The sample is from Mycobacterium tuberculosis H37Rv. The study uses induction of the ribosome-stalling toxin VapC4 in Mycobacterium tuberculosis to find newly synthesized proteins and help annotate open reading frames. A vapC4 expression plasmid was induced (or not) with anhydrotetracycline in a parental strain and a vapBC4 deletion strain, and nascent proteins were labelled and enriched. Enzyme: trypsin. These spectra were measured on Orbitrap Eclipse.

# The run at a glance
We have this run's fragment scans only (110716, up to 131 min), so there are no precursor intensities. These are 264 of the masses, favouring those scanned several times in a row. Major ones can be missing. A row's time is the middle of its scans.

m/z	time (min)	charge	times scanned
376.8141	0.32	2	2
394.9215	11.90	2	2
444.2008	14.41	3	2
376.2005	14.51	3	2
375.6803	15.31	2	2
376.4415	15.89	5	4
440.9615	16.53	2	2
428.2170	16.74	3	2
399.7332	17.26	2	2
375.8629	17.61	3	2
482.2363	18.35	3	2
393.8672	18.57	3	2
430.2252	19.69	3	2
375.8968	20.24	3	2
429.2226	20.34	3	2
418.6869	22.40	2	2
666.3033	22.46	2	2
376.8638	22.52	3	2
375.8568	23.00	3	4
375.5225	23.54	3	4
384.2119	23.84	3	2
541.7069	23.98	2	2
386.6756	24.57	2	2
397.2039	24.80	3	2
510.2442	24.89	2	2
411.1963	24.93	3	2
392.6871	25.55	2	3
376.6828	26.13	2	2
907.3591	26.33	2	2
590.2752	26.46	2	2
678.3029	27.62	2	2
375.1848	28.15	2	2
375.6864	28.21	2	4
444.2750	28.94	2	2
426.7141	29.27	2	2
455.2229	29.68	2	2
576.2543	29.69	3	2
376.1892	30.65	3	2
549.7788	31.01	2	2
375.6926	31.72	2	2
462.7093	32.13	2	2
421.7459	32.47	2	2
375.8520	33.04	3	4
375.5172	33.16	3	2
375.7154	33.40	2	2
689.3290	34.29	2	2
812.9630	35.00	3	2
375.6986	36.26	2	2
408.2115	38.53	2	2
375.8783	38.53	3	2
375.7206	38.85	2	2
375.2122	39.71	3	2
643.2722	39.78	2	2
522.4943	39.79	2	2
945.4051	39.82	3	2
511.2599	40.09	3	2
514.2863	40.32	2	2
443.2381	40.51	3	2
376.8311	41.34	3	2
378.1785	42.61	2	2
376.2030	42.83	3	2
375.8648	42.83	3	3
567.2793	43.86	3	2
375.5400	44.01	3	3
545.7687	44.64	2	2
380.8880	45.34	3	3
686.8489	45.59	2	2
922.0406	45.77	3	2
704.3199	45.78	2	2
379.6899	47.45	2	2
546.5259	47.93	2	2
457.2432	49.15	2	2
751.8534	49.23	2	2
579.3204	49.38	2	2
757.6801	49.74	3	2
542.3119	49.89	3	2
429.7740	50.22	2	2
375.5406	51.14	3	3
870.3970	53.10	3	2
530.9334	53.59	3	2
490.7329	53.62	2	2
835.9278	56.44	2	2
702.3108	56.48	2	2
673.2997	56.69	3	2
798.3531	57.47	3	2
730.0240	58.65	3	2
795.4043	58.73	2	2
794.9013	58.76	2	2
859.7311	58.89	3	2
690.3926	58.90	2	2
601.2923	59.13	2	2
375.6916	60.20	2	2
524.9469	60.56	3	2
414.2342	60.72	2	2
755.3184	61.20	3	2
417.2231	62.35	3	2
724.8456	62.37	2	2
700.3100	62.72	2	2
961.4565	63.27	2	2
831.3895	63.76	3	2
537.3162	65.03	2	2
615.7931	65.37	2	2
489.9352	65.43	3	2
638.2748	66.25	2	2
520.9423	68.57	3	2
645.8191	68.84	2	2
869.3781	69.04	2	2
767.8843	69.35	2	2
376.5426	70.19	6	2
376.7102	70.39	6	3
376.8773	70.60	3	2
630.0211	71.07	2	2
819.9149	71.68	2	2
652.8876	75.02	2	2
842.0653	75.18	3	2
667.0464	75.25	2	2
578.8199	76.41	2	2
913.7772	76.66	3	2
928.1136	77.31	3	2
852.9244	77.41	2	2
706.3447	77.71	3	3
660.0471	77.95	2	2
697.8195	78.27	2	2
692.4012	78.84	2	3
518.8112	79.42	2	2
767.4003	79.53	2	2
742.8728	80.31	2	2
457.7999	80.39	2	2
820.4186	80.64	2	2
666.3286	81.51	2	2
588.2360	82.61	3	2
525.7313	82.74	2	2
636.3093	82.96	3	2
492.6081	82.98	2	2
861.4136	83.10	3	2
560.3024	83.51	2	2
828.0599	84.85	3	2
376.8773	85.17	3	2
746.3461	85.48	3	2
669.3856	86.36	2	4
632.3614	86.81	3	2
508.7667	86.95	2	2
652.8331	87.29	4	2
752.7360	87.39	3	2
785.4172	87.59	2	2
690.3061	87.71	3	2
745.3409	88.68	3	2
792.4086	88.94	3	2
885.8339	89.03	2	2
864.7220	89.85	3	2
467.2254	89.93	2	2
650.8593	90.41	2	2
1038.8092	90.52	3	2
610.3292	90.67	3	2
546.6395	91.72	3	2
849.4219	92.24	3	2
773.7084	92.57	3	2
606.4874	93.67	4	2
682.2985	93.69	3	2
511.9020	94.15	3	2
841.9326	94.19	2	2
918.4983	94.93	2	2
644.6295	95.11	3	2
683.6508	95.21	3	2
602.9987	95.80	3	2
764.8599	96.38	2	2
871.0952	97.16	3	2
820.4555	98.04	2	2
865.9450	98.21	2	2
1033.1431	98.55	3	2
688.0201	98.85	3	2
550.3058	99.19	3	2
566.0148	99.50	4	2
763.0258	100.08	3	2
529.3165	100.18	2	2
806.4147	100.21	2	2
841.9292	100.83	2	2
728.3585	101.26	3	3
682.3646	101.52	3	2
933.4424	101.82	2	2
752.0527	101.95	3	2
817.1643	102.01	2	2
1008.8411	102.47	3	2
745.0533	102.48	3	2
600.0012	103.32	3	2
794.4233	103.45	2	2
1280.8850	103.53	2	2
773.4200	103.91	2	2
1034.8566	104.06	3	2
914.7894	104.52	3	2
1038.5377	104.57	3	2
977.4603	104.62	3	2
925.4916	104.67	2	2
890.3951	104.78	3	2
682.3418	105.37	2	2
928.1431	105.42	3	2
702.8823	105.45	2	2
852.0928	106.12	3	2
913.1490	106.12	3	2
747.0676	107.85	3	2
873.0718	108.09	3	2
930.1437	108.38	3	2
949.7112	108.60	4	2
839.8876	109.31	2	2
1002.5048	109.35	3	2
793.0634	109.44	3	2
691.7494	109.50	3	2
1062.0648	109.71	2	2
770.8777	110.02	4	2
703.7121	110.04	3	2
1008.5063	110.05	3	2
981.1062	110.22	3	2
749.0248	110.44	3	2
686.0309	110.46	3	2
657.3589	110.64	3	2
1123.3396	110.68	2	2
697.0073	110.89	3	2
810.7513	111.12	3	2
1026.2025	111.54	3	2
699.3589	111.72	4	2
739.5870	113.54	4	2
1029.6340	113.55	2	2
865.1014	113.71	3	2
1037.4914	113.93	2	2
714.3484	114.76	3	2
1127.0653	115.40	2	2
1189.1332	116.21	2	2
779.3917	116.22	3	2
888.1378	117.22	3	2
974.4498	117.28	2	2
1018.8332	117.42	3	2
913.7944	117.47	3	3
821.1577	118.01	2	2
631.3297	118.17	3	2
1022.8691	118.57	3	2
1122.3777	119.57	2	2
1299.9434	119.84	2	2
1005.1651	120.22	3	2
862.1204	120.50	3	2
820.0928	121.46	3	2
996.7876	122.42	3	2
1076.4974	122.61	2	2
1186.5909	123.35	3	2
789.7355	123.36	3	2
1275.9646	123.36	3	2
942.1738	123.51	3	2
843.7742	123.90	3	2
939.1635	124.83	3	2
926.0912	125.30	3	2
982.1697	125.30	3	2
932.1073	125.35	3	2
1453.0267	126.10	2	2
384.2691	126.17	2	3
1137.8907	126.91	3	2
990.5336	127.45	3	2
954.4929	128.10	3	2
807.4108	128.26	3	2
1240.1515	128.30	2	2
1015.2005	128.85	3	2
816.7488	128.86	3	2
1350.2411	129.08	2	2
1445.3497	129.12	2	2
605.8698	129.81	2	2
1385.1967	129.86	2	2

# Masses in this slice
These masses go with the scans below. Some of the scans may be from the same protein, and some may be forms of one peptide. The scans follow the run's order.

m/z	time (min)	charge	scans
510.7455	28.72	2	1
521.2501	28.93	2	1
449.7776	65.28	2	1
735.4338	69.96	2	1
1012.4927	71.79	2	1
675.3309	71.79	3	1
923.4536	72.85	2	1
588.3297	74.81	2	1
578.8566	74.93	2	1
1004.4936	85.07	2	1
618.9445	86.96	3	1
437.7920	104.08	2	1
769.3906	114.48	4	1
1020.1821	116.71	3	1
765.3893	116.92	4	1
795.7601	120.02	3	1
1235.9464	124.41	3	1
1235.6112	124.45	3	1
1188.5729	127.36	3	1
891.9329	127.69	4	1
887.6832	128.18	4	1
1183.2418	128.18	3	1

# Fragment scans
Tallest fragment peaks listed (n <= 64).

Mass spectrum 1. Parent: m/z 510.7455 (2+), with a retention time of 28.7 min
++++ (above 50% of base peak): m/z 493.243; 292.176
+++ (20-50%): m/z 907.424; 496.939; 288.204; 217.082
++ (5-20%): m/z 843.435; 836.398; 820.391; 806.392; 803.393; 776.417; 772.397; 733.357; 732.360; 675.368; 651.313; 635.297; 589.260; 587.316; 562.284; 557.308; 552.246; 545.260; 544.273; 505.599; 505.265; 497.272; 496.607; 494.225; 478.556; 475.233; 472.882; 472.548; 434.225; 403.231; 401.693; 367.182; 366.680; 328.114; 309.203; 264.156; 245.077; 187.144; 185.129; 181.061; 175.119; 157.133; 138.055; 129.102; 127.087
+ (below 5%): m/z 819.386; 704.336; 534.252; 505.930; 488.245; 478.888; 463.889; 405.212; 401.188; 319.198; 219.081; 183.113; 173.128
Ranking:
- DETLQDTAK [0.90]
Peak identities:
m/z 319.20: y3 +TAK
m/z 434.23: y4 +D
m/z 562.28: y5 +Q
m/z 675.37: y6 +L
m/z 776.42: y7 +T
m/z 245.08: b2 +DE
m/z 129.10: y1-H2O
m/z 544.27: y5-H2O
m/z 545.26: y5-NH3
m/z 328.11: b3-H2O
m/z 217.08: a2

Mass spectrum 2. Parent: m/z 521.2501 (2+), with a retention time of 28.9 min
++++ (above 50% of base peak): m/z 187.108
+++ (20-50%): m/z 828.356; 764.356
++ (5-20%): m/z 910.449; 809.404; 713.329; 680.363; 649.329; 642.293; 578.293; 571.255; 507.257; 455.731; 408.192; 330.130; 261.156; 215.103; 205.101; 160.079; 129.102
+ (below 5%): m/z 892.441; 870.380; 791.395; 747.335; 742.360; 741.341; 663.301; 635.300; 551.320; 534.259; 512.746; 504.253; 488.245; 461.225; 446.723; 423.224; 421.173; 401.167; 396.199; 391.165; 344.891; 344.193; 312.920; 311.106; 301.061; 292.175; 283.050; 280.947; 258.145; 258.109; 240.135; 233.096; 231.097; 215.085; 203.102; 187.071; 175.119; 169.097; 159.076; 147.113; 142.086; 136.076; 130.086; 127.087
Ranking:
- MTEEKFEK [0.99]
Peak identities:
m/z 147.11: y1 +K
m/z 423.22: y3 +FE
m/z 551.32: y4 +K
m/z 680.36: y5 +E
m/z 809.40: y6 +E
m/z 910.45: y7 +T
m/z 455.73: y7++
m/z 233.10: b2 +MT
m/z 129.10: y1-H2O
m/z 130.09: y1-NH3
m/z 258.15: y2-H2O
m/z 791.40: y6-H2O
m/z 396.20: y6-H2O++
m/z 892.44: y7-H2O
m/z 446.72: y7-H2O++
m/z 215.09: b2-H2O
m/z 205.10: a2
Likely co-fragmented peptide: DVDAAYM[+15.9949]NK/2 at m/z 521.73, with b2 215.10, y2 261.16, b3 330.13, b4 401.17, y3 408.19, y4 571.26, y5 642.29, y6 713.33, y7 828.36

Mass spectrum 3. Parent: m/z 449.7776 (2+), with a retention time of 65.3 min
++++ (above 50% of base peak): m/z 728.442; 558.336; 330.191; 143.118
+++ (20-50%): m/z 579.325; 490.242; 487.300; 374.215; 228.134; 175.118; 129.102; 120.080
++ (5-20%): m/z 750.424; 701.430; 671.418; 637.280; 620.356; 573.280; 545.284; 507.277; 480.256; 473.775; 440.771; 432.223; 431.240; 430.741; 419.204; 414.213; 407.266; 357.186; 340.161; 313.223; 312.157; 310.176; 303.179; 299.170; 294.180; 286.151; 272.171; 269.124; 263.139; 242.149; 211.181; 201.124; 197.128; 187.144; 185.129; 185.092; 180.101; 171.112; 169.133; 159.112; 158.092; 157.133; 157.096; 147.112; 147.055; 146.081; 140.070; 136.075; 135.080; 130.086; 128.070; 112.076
Ranking:
- GIGLAIAQR [0.99]
Peak identities:
m/z 175.12: y1 +R
m/z 303.18: y2 +Q
m/z 374.22: y3 +A
m/z 487.30: y4 +I
m/z 558.34: y5 +A
m/z 671.42: y6 +L
m/z 728.44: y7 +G
m/z 171.11: b2 +GI
m/z 228.13: b3 +G
m/z 158.09: y1-NH3
m/z 286.15: y2-NH3
m/z 357.19: y3-NH3
m/z 143.12: a2
m/z 440.77: parent-H2O++
m/z 157.13: internal-LA-CO
m/z 185.13: internal-LA
m/z 242.15: internal-GLA

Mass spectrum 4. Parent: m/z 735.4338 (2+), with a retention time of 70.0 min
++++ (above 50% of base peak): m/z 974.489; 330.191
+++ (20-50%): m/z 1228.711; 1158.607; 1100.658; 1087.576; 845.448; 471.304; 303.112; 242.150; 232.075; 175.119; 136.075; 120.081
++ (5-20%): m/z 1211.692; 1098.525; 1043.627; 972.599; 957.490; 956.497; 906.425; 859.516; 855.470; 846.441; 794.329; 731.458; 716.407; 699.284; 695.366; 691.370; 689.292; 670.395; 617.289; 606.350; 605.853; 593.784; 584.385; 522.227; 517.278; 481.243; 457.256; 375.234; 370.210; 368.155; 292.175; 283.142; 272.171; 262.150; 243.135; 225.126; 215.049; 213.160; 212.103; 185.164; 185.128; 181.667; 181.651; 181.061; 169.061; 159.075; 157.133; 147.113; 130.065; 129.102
Ranking:
- IQQGALQFIPAKR [0.99]
Peak identities:
m/z 175.12: y1 +R
m/z 471.30: y4 +PAK
m/z 584.39: y5 +I
m/z 731.46: y6 +F
m/z 859.52: y7 +Q
m/z 972.60: y8 +L
m/z 1043.63: y9 +A
m/z 1100.66: y10 +G
m/z 1228.71: y11 +Q
m/z 242.15: b2 +IQ
m/z 370.21: b3 +Q
m/z 1211.69: y11-NH3
m/z 606.35: y11-NH3++
m/z 225.13: b2-NH3
m/z 481.24: b5-NH3
m/z 120.08: imm(F)

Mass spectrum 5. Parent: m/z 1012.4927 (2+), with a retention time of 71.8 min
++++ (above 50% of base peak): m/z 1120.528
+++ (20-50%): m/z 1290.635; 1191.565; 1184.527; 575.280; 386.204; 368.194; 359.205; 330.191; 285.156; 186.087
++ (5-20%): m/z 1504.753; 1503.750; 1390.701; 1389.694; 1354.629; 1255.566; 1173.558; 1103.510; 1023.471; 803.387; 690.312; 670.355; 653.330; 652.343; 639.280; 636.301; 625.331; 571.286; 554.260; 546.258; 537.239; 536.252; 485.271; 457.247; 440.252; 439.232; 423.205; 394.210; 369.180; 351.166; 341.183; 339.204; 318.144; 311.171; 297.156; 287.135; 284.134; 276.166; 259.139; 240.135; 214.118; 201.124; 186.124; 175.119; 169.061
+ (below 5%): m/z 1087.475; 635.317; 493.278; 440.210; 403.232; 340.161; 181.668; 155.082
Ranking:
- ANVTANVVAPGYIDTDM[+15.9949]TR [0.99]
Peak identities:
m/z 175.12: y1 +R
m/z 276.17: y2 +T
m/z 423.21: y3 +M[+15.9949]
m/z 639.28: y5 +TD
m/z 1087.48: y9
m/z 1184.53: y10 +P
m/z 1255.57: y11 +A
m/z 1354.63: y12 +V
m/z 186.09: b2 +AN
m/z 285.16: b3 +V
m/z 386.20: b4 +T
m/z 457.25: b5 +A
m/z 571.29: b6 +N
m/z 670.36: b7 +V
m/z 259.14: y2-NH3
m/z 359.21: y3-CH4SO
m/z 575.28: y5-CH4SO
m/z 690.31: y6-CH4SO
m/z 803.39: y7-CH4SO
m/z 1023.47: y9-CH4SO
m/z 1120.53: y10-CH4SO
m/z 1191.57: y11-CH4SO
m/z 1290.64: y12-CH4SO
m/z 1503.75: y14-CH4SO
m/z 169.06: b2-NH3
m/z 368.19: b4-H2O
m/z 369.18: b4-NH3
m/z 439.23: b5-H2O
m/z 440.21: b5-NH3
m/z 554.26: b6-NH3
m/z 652.34: b7-H2O
m/z 653.33: b7-NH3
m/z 287.14: internal-TAN
m/z 318.14: internal-PGY
m/z 546.26: internal-PGYID
m/z 1504.75: y14-CH4SO isotope

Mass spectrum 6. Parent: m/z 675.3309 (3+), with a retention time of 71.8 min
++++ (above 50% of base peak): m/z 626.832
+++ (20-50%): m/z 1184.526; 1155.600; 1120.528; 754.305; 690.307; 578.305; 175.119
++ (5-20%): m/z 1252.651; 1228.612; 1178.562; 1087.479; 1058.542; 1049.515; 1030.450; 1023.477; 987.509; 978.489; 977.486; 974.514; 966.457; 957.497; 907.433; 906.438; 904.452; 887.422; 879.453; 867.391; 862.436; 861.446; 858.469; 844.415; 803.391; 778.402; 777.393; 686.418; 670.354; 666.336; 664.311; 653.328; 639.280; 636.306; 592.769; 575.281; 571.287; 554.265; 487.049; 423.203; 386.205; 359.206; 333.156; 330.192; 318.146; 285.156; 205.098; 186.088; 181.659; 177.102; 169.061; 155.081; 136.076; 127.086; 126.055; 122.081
Same neutral mass as scan 5, at another charge and at about the same time. Recurring here: that scan's b4, b6, b7, y1, y3, y5, y9 and y10.
Ranking:
- ANVTANVVAPGYIDTDM[+15.9949]TR [0.99]
Peak identities:
m/z 175.12: y1 +R
m/z 423.20: y3 +M[+15.9949]T
m/z 639.28: y5 +TD
m/z 754.31: y6 +D
m/z 867.39: y7 +I
m/z 1030.45: y8 +Y
m/z 1087.48: y9 +G
m/z 1184.53: y10 +P
m/z 592.77: y10++
m/z 186.09: b2 +AN
m/z 285.16: b3 +V
m/z 386.21: b4 +T
m/z 571.29: b6 +AN
m/z 670.35: b7 +V
m/z 359.21: y3-CH4SO
m/z 575.28: y5-CH4SO
m/z 690.31: y6-CH4SO
m/z 803.39: y7-CH4SO
m/z 966.46: y8-CH4SO
m/z 1023.48: y9-CH4SO
m/z 1120.53: y10-CH4SO
m/z 169.06: b2-NH3
m/z 554.27: b6-NH3
m/z 653.33: b7-NH3
m/z 318.15: internal-PGY
m/z 136.08: imm(Y)

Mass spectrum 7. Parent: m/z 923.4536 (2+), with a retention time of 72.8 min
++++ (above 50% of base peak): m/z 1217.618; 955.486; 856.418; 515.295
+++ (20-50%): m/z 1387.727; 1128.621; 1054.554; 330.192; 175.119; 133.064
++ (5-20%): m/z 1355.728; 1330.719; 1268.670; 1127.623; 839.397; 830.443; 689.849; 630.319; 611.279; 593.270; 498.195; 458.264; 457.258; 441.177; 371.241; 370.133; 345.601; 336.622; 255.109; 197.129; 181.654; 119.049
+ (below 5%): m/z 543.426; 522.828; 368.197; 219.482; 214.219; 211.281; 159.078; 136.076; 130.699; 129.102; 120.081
Ranking:
- GADGGTGIYVVPEDGSPVR [0.99]
Peak identities:
m/z 175.12: y1 +R
m/z 371.24: y3 +PV
m/z 515.30: y5 +GS
m/z 630.32: y6 +D
m/z 856.42: y8 +PE
m/z 955.49: y9 +V
m/z 1054.55: y10 +V
m/z 1217.62: y11 +Y
m/z 1387.73: y13 +GI
m/z 839.40: y8-NH3
m/z 441.18: b6-H2O
m/z 498.20: b7-H2O
m/z 611.28: b8-H2O
m/z 159.08: internal-GT
m/z 197.13: internal-VP
m/z 136.08: imm(Y)

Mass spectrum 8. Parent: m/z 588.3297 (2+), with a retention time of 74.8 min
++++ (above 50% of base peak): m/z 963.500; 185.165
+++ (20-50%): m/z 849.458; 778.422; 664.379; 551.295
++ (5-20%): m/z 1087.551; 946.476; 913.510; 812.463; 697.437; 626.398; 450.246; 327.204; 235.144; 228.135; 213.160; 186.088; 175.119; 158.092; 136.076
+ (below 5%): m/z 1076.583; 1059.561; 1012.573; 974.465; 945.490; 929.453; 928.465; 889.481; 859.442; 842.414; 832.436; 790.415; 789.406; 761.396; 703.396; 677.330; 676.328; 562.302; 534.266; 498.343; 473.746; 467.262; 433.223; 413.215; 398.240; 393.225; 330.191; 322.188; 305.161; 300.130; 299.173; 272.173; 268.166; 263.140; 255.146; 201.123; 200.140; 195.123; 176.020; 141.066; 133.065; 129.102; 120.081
Ranking:
- VINANLTGAFR [0.99]
Peak identities:
m/z 175.12: y1 +R
m/z 322.19: y2 +F
m/z 393.23: y3 +A
m/z 450.25: y4 +G
m/z 551.30: y5 +T
m/z 664.38: y6 +L
m/z 778.42: y7 +N
m/z 849.46: y8 +A
m/z 963.50: y9 +N
m/z 1076.58: y10 +I
m/z 213.16: b2 +VI
m/z 327.20: b3 +N
m/z 398.24: b4 +A
m/z 158.09: y1-NH3
m/z 305.16: y2-NH3
m/z 433.22: y4-NH3
m/z 534.27: y5-NH3
m/z 761.40: y7-NH3
m/z 832.44: y8-NH3
m/z 945.49: y9-H2O
m/z 946.48: y9-NH3
m/z 473.75: y9-NH3++
m/z 1059.56: y10-NH3
m/z 185.17: a2
m/z 186.09: internal-NA
m/z 200.14: internal-IN-CO
m/z 228.14: internal-IN
m/z 299.17: internal-INA
m/z 300.13: internal-NAN
m/z 413.22: internal-INAN
m/z 120.08: imm(F)

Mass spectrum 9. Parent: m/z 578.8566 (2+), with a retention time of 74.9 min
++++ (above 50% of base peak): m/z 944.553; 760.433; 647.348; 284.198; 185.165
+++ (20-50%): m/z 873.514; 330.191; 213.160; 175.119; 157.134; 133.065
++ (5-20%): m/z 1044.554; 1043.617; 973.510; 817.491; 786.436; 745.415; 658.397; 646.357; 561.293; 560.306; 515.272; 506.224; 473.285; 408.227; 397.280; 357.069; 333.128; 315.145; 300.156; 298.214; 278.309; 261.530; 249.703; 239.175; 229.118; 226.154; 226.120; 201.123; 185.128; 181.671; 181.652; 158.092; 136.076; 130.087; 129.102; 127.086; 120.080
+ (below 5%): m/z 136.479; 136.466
Ranking:
- IVAILSSAQVR [0.99]
Peak identities:
m/z 175.12: y1 +R
m/z 473.29: y4 +AQV
m/z 647.35: y6 +SS
m/z 760.43: y7 +L
m/z 873.51: y8 +I
m/z 944.55: y9 +A
m/z 1043.62: y10 +V
m/z 213.16: b2 +IV
m/z 284.20: b3 +A
m/z 397.28: b4 +I
m/z 158.09: y1-NH3
m/z 185.17: a2
m/z 157.13: internal-AI-CO
m/z 185.13: internal-AI
m/z 201.12: internal-LS
m/z 298.21: internal-AIL

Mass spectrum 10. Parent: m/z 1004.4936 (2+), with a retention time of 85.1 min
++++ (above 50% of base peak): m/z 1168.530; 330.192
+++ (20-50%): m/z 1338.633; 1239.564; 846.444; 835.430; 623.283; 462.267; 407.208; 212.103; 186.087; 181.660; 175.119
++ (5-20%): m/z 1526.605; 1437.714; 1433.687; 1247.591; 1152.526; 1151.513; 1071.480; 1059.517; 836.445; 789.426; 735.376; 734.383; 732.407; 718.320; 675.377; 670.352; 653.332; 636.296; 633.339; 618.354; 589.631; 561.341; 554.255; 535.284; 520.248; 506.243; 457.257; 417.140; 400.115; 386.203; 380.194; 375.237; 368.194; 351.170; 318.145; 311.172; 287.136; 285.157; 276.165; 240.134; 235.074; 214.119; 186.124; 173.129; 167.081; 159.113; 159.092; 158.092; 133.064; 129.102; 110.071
Against scan 5, the neutral mass is about 16.00 Da lighter. Shared peaks include scan 5's b2, b3, b4, b7, y1 and y2. Shifted by that mass: scan 5's y3 to 407.21, y5 to 623.28, y9 to 1071.48, y10 to 1168.53, y11 to 1239.56.
Ranking:
- ANVTANVVAPGYIDTDMTR [0.99]
Peak identities:
m/z 175.12: y1 +R
m/z 276.17: y2 +T
m/z 407.21: y3 +M
m/z 623.28: y5 +TD
m/z 1071.48: y9
m/z 1168.53: y10 +P
m/z 1239.56: y11 +A
m/z 1338.63: y12 +V
m/z 1437.71: y13 +V
m/z 186.09: b2 +AN
m/z 285.16: b3 +V
m/z 386.20: b4 +T
m/z 670.35: b7 +ANV
m/z 1151.51: y10-NH3
m/z 368.19: b4-H2O
m/z 554.26: b6-NH3
m/z 653.33: b7-NH3
m/z 158.09: a2
m/z 287.14: internal-TAN
m/z 318.15: internal-PGY
m/z 1152.53: y10-NH3 isotope

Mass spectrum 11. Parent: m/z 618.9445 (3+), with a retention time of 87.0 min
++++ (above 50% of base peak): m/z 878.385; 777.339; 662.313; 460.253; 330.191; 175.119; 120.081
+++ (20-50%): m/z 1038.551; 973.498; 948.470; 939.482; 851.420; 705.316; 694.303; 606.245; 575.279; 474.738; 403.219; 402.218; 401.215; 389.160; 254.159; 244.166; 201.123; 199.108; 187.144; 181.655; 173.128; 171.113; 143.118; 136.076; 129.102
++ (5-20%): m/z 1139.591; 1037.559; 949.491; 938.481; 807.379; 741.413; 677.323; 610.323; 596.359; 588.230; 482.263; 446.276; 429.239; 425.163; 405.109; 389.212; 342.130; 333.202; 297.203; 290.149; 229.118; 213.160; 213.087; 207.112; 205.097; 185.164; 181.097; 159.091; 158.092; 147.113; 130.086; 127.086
Ranking:
- GLFGVEC[+57.0215]DVTDSDAVDR [0.99]
Peak identities:
m/z 175.12: y1 +R
m/z 290.15: y2 +D
m/z 389.21: y3 +V
m/z 460.25: y4 +A
m/z 575.28: y5 +D
m/z 662.31: y6 +S
m/z 777.34: y7 +D
m/z 171.11: b2 +GL
m/z 878.39: b8
m/z 158.09: y1-NH3
m/z 143.12: a2
m/z 405.11: internal-EC[+57.0215]D
m/z 120.08: imm(F)

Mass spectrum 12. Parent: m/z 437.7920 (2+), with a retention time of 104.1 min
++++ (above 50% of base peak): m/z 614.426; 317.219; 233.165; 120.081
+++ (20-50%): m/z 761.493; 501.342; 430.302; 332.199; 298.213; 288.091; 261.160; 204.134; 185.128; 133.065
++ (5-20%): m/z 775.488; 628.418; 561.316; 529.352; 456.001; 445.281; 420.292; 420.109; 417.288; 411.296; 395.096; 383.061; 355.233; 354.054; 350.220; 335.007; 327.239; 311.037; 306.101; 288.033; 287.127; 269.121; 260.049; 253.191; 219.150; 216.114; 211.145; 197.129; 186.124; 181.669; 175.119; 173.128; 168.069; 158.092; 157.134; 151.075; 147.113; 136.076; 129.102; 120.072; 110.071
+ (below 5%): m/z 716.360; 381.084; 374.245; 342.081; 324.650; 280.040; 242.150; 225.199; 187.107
Ranking:
- IFLALLGK [0.99]
Peak identities:
m/z 147.11: y1 +K
m/z 204.13: y2 +G
m/z 317.22: y3 +L
m/z 430.30: y4 +L
m/z 501.34: y5 +A
m/z 614.43: y6 +L
m/z 761.49: y7 +F
m/z 261.16: b2 +IF
m/z 374.25: b3 +L
m/z 445.28: b4 +A
m/z 129.10: y1-H2O
m/z 186.12: y2-H2O
m/z 187.11: y2-NH3
m/z 233.17: a2
m/z 417.29: a4
m/z 157.13: internal-LA-CO
m/z 185.13: internal-LA
m/z 298.21: internal-LAL
m/z 332.20: internal-FLA
m/z 355.23: internal-ALLG
m/z 411.30: internal-LALL
m/z 120.08: imm(F)

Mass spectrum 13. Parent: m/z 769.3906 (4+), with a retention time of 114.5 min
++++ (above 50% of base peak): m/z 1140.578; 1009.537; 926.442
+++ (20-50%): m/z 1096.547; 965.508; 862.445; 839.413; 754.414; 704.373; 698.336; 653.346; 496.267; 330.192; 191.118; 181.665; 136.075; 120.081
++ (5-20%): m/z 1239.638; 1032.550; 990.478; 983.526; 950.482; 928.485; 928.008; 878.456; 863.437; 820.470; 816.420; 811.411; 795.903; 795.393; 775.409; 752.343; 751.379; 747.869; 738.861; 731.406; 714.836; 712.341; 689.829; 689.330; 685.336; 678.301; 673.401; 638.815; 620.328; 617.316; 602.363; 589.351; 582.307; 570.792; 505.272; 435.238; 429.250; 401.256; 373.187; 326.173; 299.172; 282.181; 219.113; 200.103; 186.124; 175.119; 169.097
Ranking:
- AFTAVEEHQGPVEVLVSNAGLSADAFLM[+15.9949]R [0.90]
Peak identities:
m/z 175.12: y1 +R
m/z 435.24: y3 +LM[+15.9949]
m/z 582.31: y4 +F
m/z 653.35: y5 +A
m/z 839.41: y7 +AD
m/z 926.44: y8 +S
m/z 1096.55: y10 +GL
m/z 219.11: b2 +AF
m/z 698.34: b13++
m/z 747.87: b14++ +V
m/z 589.35: y5-CH4SO
m/z 704.37: y6-CH4SO
m/z 775.41: y7-CH4SO
m/z 862.45: y8-CH4SO
m/z 1032.55: y10-CH4SO
m/z 373.19: b4-H2O
m/z 689.33: b13-H2O++
m/z 738.86: b14-H2O++
m/z 191.12: a2
m/z 326.17: internal-PVE
m/z 120.08: imm(F)
m/z 689.83: b13-H2O++ isotope

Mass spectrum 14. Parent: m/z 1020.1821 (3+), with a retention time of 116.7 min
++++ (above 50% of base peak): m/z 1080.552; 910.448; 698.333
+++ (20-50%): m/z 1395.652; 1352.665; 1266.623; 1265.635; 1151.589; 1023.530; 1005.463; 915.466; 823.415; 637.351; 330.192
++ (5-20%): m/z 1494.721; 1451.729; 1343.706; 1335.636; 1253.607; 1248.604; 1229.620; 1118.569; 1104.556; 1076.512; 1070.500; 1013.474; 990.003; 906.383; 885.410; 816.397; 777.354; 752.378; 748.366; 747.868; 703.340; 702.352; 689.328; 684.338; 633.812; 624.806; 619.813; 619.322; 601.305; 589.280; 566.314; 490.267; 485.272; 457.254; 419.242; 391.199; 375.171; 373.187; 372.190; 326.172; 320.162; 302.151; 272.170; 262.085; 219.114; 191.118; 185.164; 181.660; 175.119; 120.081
Relative to scan 13, this peptide measures about 16.01 Da lighter. The peaks in common include scan 13's b2, b13++, b14++ and y1. Shifted by that mass: that scan's y5 to 637.35, y7 to 823.42, y8 to 910.45, y10 to 1080.55.
Ranking:
- AFTAVEEHQGPVEVLVSNAGLSADAFLMR [0.99]
Peak identities:
m/z 175.12: y1 +R
m/z 419.24: y3 +LM
m/z 566.31: y4 +F
m/z 637.35: y5 +A
m/z 752.38: y6 +D
m/z 823.42: y7 +A
m/z 910.45: y8 +S
m/z 1023.53: y9 +L
m/z 1080.55: y10 +G
m/z 1151.59: y11 +A
m/z 1265.64: y12 +N
m/z 1352.67: y13 +S
m/z 1451.73: y14 +V
m/z 219.11: b2 +AF
m/z 320.16: b3 +T
m/z 391.20: b4 +A
m/z 490.27: b5 +V
m/z 885.41: b8 +EEH
m/z 1013.47: b9 +Q
m/z 1070.50: b10 +G
m/z 1266.62: b12 +PV
m/z 633.81: b12++
m/z 1395.65: b13 +E
m/z 698.33: b13++
m/z 1494.72: b14 +V
m/z 747.87: b14++
m/z 990.00: b19++
m/z 1118.57: b22++ +GLS
m/z 1335.64: y13-NH3
m/z 302.15: b3-H2O
m/z 373.19: b4-H2O
m/z 601.31: b6-H2O
m/z 1248.60: b12-H2O
m/z 624.81: b12-H2O++
m/z 689.33: b13-H2O++
m/z 191.12: a2
m/z 326.17: internal-PVE
m/z 372.19: internal-VSNA
m/z 120.08: imm(F)
m/z 748.37: b14++ isotope
Likely co-fragmented peptide: M[+15.9949]NLGDLTNFVEKPLAAVSNIVNTPNSAGR/3 at m/z 1020.19, with b2 262.09, b3 375.17, y7 702.35, y8 816.40, y9 915.47, y12 1229.62

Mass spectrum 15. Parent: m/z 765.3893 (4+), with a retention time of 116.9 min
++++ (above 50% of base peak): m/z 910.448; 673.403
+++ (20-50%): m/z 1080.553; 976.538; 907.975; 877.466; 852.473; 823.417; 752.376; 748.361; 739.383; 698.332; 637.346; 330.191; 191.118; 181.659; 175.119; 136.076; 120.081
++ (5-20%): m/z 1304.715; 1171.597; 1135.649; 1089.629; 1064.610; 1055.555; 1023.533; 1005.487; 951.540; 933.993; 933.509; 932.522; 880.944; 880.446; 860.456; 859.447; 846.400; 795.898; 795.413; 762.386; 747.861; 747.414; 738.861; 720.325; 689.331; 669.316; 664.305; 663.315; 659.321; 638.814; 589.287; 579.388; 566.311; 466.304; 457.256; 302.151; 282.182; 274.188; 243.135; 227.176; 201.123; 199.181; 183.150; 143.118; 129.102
The same neutral mass as scan 14, in a different charge state and at about the same time. The peaks in common include that scan's y1, y4, y5, y6, y7, y8, y9 and y10.
Ranking:
- AFTAVEEHQGPVEVLVSNAGLSADAFLMR [0.90]
Peak identities:
m/z 175.12: y1 +R
m/z 566.31: y4 +FLM
m/z 637.35: y5 +A
m/z 752.38: y6 +D
m/z 823.42: y7 +A
m/z 910.45: y8 +S
m/z 1023.53: y9 +L
m/z 1080.55: y10 +G
m/z 748.36: b7
m/z 698.33: b13++
m/z 747.86: b14++ +V
m/z 302.15: b3-H2O
m/z 689.33: b13-H2O++
m/z 738.86: b14-H2O++
m/z 795.41: b15-H2O++
m/z 795.90: b15-NH3++
m/z 191.12: a2
m/z 120.08: imm(F)

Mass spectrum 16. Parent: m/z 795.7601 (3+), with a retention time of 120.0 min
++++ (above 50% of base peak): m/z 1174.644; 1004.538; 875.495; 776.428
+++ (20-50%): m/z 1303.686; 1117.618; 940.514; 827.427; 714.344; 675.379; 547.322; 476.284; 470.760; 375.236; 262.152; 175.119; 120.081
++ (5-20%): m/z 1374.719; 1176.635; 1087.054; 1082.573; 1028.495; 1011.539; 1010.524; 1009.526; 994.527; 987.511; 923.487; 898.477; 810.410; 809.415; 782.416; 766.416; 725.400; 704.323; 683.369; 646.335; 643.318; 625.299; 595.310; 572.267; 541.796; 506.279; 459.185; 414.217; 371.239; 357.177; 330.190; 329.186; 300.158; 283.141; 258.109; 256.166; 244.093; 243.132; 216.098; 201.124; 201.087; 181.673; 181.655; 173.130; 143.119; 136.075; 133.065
Ranking:
- SQNELAALLAAEGIEVTQATLSR [0.99]
Peak identities:
m/z 175.12: y1 +R
m/z 262.15: y2 +S
m/z 375.24: y3 +L
m/z 476.28: y4 +T
m/z 547.32: y5 +A
m/z 675.38: y6 +Q
m/z 776.43: y7 +T
m/z 875.50: y8 +V
m/z 1004.54: y9 +E
m/z 1117.62: y10 +I
m/z 1174.64: y11 +G
m/z 1303.69: y12 +E
m/z 1374.72: y13 +A
m/z 216.10: b2 +SQ
m/z 459.19: b4 +NE
m/z 572.27: b5 +L
m/z 714.34: b7 +AA
m/z 827.43: b8 +L
m/z 940.51: b9 +L
m/z 1011.54: b10 +A
m/z 1082.57: b11 +A
m/z 329.19: y6-H2O++
m/z 987.51: y9-NH3
m/z 625.30: b6-H2O
m/z 809.42: b8-H2O
m/z 810.41: b8-NH3
m/z 923.49: b9-NH3
m/z 994.53: b10-NH3
m/z 173.13: internal-VT-CO
m/z 201.09: internal-AE
m/z 201.12: internal-VT
m/z 243.13: internal-EL
m/z 244.09: internal-NE
m/z 256.17: internal-LAA
m/z 258.11: internal-AEG
m/z 300.16: internal-EGI
m/z 357.18: internal-NEL

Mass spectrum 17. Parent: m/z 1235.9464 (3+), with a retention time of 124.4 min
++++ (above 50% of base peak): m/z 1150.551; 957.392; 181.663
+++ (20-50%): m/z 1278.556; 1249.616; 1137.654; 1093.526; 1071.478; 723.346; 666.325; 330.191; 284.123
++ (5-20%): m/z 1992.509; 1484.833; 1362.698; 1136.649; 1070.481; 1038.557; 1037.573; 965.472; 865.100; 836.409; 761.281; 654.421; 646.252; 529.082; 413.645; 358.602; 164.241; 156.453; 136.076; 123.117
Ranking:
- RVGTPAEVAGVVSFLASEDASYISGAVIPVDGGMGMGH with an M+2 precursor [0.60]
Peak identities:
m/z 646.25: y7
m/z 761.28: y8 +D
m/z 957.39: y10 +PV
m/z 1070.48: y11 +I
m/z 1037.57: b11
m/z 1136.65: b12 +V
m/z 136.08: imm(Y)
m/z 1071.48: y11 isotope
m/z 1137.65: b12 isotope

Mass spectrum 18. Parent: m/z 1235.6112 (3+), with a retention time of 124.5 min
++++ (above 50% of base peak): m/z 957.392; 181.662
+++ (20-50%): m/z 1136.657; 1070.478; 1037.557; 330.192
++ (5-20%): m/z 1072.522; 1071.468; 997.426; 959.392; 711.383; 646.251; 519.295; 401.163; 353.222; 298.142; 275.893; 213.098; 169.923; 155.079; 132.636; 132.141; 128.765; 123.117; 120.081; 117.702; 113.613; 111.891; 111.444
Ranking:
- RVGTPAEVAGVVSFLASEDASYISGAVIPVDGGMGMGH with an M+1 precursor [0.60]
Peak identities:
m/z 213.10: y2 +GH
m/z 401.16: y4 +GM
m/z 646.25: y7 +GGM
m/z 957.39: y10 +PVD
m/z 1070.48: y11 +I
m/z 711.38: b7
m/z 1037.56: b11
m/z 519.30: b11++
m/z 1136.66: b12 +V
m/z 298.14: internal-PAE
m/z 120.08: imm(F)

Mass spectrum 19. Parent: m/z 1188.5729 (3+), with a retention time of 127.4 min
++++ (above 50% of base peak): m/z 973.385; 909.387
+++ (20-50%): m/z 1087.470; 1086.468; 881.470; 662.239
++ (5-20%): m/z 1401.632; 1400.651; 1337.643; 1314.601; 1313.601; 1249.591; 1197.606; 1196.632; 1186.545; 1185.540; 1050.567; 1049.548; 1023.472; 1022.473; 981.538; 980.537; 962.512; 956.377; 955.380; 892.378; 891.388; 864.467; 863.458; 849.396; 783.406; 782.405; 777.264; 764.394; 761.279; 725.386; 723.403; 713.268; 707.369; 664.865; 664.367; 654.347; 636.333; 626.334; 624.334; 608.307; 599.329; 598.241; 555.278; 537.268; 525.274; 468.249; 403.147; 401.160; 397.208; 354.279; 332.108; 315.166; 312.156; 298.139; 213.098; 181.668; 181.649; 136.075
Ranking:
- VGTPAEVAGVVSFLASEDASYISGAVIPVDGGM[+15.9949]GMGH [0.85]
Peak identities:
m/z 213.10: y2 +GH
m/z 401.16: y4 +GM
m/z 662.24: y7 +GGM[+15.9949]
m/z 777.26: y8 +D
m/z 973.39: y10 +PV
m/z 1086.47: y11 +I
m/z 1185.54: y12 +V
m/z 1313.60: y14 +GA
m/z 555.28: b6
m/z 654.35: b7 +V
m/z 725.39: b8 +A
m/z 782.41: b9 +G
m/z 881.47: b10 +V
m/z 980.54: b11 +V
m/z 598.24: y7-CH4SO
m/z 713.27: y8-CH4SO
m/z 909.39: y10-CH4SO
m/z 955.38: y10-H2O
m/z 1022.47: y11-CH4SO
m/z 537.27: b6-H2O
m/z 636.33: b7-H2O
m/z 707.37: b8-H2O
m/z 764.39: b9-H2O
m/z 863.46: b10-H2O
m/z 1196.63: b13-H2O
m/z 298.14: internal-PAE
m/z 312.16: internal-PVD
m/z 315.17: internal-SGAV
m/z 332.11: internal-SED
m/z 397.21: internal-PAEV
m/z 403.15: internal-ASED
m/z 468.25: internal-PAEVA
m/z 136.08: imm(Y)
m/z 864.47: b10-H2O isotope
m/z 956.38: y10-H2O isotope
m/z 981.54: b11 isotope
m/z 1023.47: y11-CH4SO isotope
m/z 1087.47: y11 isotope
m/z 1314.60: y14 isotope

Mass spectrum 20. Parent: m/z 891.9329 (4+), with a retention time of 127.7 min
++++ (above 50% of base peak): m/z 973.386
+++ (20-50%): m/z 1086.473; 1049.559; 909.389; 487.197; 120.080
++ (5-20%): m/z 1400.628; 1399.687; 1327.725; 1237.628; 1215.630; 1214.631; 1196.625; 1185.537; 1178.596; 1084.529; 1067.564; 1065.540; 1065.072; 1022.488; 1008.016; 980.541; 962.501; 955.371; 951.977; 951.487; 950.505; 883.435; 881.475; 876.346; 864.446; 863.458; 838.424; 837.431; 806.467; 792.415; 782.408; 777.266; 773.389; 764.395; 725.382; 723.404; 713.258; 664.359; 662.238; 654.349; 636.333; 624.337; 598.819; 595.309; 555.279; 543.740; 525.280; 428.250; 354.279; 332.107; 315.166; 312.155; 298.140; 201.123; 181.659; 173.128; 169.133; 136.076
Ranking:
- VGTPAEVAGVVSFLASEDASYISGAVIPVDGGMGM[+15.9949]GH with an M+1 precursor [0.50]
- VGTPAEVAGVVSFLASEDASYISGAVIPVDGGM[+15.9949]GMGH with an M+1 precursor [0.35]
Peak identities (first sequence):
m/z 662.24: y7
m/z 777.27: y8 +D
m/z 973.39: y10 +PV
m/z 487.20: y10++
m/z 1086.47: y11 +I
m/z 543.74: y11++
m/z 1185.54: y12 +V
m/z 1400.63: y15 +SGA
m/z 555.28: b6
m/z 654.35: b7 +V
m/z 725.38: b8 +A
m/z 782.41: b9 +G
m/z 881.48: b10 +V
m/z 980.54: b11 +V
m/z 1067.56: b12 +S
m/z 1214.63: b13 +F
m/z 1327.73: b14 +L
m/z 909.39: y10-CH4SO
m/z 955.37: y10-H2O
m/z 636.33: b7-H2O
m/z 764.40: b9-H2O
m/z 863.46: b10-H2O
m/z 1049.56: b12-H2O
m/z 1196.63: b13-H2O
m/z 173.13: internal-IS-CO
m/z 201.12: internal-IS
m/z 298.14: internal-PAE
m/z 312.16: internal-PVD
m/z 315.17: internal-SGAV
m/z 332.11: internal-SED
m/z 120.08: imm(F)
m/z 136.08: imm(Y)
m/z 1215.63: b13 isotope

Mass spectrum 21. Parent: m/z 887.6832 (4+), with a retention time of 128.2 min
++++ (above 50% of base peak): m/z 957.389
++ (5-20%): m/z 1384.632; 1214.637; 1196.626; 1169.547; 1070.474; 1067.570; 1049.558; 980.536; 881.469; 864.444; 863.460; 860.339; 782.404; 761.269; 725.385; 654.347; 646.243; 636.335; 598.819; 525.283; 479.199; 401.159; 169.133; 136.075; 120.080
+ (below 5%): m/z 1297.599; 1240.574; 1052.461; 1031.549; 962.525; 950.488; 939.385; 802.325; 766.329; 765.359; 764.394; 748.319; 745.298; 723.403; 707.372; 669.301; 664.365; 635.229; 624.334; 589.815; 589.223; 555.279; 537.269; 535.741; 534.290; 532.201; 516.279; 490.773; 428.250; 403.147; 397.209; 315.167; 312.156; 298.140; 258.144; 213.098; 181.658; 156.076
Relative to scan 19, this peptide measures about 15.99 Da lighter. Recurring here: that scan's b6, b7, b8, b9, b10, b11, y2 and y4. Moved by the same mass: scan 19's y7 to 646.24, y8 to 761.27, y10 to 957.39, y11 to 1070.47, y12 to 1169.55.
Ranking:
- VGTPAEVAGVVSFLASEDASYISGAVIPVDGGMGMGH [0.99]
Peak identities:
m/z 156.08: y1 +H
m/z 213.10: y2 +G
m/z 401.16: y4 +GM
m/z 532.20: y5 +M
m/z 589.22: y6 +G
m/z 646.24: y7 +G
m/z 761.27: y8 +D
m/z 860.34: y9 +V
m/z 957.39: y10 +P
m/z 479.20: y10++
m/z 1070.47: y11 +I
m/z 535.74: y11++
m/z 1169.55: y12 +V
m/z 1240.57: y13 +A
m/z 1297.60: y14 +G
m/z 1384.63: y15 +S
m/z 258.14: b3 +VGT
m/z 555.28: b6 +PAE
m/z 654.35: b7 +V
m/z 725.39: b8 +A
m/z 782.40: b9 +G
m/z 881.47: b10 +V
m/z 980.54: b11 +V
m/z 1067.57: b12 +S
m/z 1214.64: b13 +F
m/z 939.39: y10-H2O
m/z 1052.46: y11-H2O
m/z 537.27: b6-H2O
m/z 636.34: b7-H2O
m/z 707.37: b8-H2O
m/z 764.39: b9-H2O
m/z 863.46: b10-H2O
m/z 962.53: b11-H2O
m/z 1049.56: b12-H2O
m/z 1196.63: b13-H2O
m/z 298.14: internal-PAE
m/z 312.16: internal-PVD
m/z 315.17: internal-SGAV
m/z 397.21: internal-PAEV
m/z 403.15: internal-ASED
m/z 120.08: imm(F)
m/z 136.08: imm(Y)

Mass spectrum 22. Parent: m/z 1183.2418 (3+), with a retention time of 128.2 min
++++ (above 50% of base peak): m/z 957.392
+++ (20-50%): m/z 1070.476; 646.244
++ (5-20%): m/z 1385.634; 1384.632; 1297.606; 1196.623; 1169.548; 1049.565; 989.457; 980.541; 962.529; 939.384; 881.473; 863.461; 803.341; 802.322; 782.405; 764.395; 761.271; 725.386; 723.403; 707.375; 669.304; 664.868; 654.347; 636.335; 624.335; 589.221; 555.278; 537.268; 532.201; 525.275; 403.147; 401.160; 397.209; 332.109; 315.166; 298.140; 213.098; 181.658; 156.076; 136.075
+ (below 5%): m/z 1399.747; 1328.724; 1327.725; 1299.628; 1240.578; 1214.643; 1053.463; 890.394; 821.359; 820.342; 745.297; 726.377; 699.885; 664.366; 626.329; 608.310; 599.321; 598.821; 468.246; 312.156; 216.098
Same neutral mass as scan 21, in a different charge state and at about the same time. Shared peaks include that scan's y7, y8, y10, y11, y12, y13, y14 and y15.
Ranking:
- VGTPAEVAGVVSFLASEDASYISGAVIPVDGGMGMGH [0.99]
Peak identities:
m/z 156.08: y1 +H
m/z 213.10: y2 +G
m/z 401.16: y4 +GM
m/z 532.20: y5 +M
m/z 589.22: y6 +G
m/z 646.24: y7 +G
m/z 761.27: y8 +D
m/z 957.39: y10 +PV
m/z 1070.48: y11 +I
m/z 1169.55: y12 +V
m/z 1240.58: y13 +A
m/z 1297.61: y14 +G
m/z 1384.63: y15 +S
m/z 555.28: b6
m/z 654.35: b7 +V
m/z 725.39: b8 +A
m/z 782.41: b9 +G
m/z 881.47: b10 +V
m/z 980.54: b11 +V
m/z 1214.64: b13 +SF
m/z 1327.73: b14 +L
m/z 939.38: y10-H2O
m/z 537.27: b6-H2O
m/z 636.34: b7-H2O
m/z 707.38: b8-H2O
m/z 764.40: b9-H2O
m/z 863.46: b10-H2O
m/z 962.53: b11-H2O
m/z 1049.57: b12-H2O
m/z 1196.62: b13-H2O
m/z 216.10: internal-SGA
m/z 298.14: internal-PAE
m/z 312.16: internal-PVD
m/z 315.17: internal-SGAV
m/z 332.11: internal-SED
m/z 397.21: internal-PAEV
m/z 403.15: internal-ASED
m/z 468.25: internal-PAEVA
m/z 136.08: imm(Y)
m/z 1328.72: b14 isotope
m/z 1385.63: y15 isotope

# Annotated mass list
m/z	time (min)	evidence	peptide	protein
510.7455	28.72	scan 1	DETLQDTAK	argF
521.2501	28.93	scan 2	MTEEKFEK	mabA
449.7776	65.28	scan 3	GIGLAIAQR	mabA
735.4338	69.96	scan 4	IQQGALQFIPAKR	mabA
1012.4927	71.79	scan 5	ANVTANVVAPGYIDTDM[+15.9949]TR	mabA
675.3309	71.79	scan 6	ANVTANVVAPGYIDTDM[+15.9949]TR	mabA
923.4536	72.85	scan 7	GADGGTGIYVVPEDGSPVR	argF
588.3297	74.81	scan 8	VINANLTGAFR	mabA
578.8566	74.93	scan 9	IVAILSSAQVR	argF
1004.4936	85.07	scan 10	ANVTANVVAPGYIDTDMTR	mabA
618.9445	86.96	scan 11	GLFGVEC[+57.0215]DVTDSDAVDR	mabA
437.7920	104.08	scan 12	IFLALLGK	Conserved protein (O06554)
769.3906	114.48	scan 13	AFTAVEEHQGPVEVLVSNAGLSADAFLM[+15.9949]R	mabA
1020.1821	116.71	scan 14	AFTAVEEHQGPVEVLVSNAGLSADAFLMR	mabA
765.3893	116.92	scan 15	AFTAVEEHQGPVEVLVSNAGLSADAFLMR	mabA
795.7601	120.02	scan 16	SQNELAALLAAEGIEVTQATLSR	argF
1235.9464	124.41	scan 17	RVGTPAEVAGVVSFLASEDASYISGAVIPVDGGMGMGH with an M+2 precursor (uncertain)	mabA, if the peptide is right
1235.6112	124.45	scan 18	RVGTPAEVAGVVSFLASEDASYISGAVIPVDGGMGMGH with an M+1 precursor (uncertain)	mabA, if the peptide is right
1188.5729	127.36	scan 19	VGTPAEVAGVVSFLASEDASYISGAVIPVDGGM[+15.9949]GMGH	mabA
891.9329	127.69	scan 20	VGTPAEVAGVVSFLASEDASYISGAVIPVDGGMGM[+15.9949]GH with an M+1 precursor (site uncertain)	mabA
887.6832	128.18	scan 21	VGTPAEVAGVVSFLASEDASYISGAVIPVDGGMGMGH	mabA
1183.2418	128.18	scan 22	VGTPAEVAGVVSFLASEDASYISGAVIPVDGGMGMGH	mabA

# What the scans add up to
- Scans 1, 7, 9 and 16: 4 peptides of Multifunctional fusion protein (argF, A0A655IZ28). These scans cover residues 81-89, 341-374 and 386-404 of its 486 residues.
- Scans 2, 3, 4, 5, 6, 8, 10, 11, 13, 14, 15, 19, 20, 21 and 22: 8 peptides of 3-oxoacyl-[acyl-carrier-protein] reductase MabA (mabA, P9WGT3). These scans cover residues 26-34, 54-118, 174-192 and 198-247 of its 247 residues. Scans 17 and 18 may belong here too.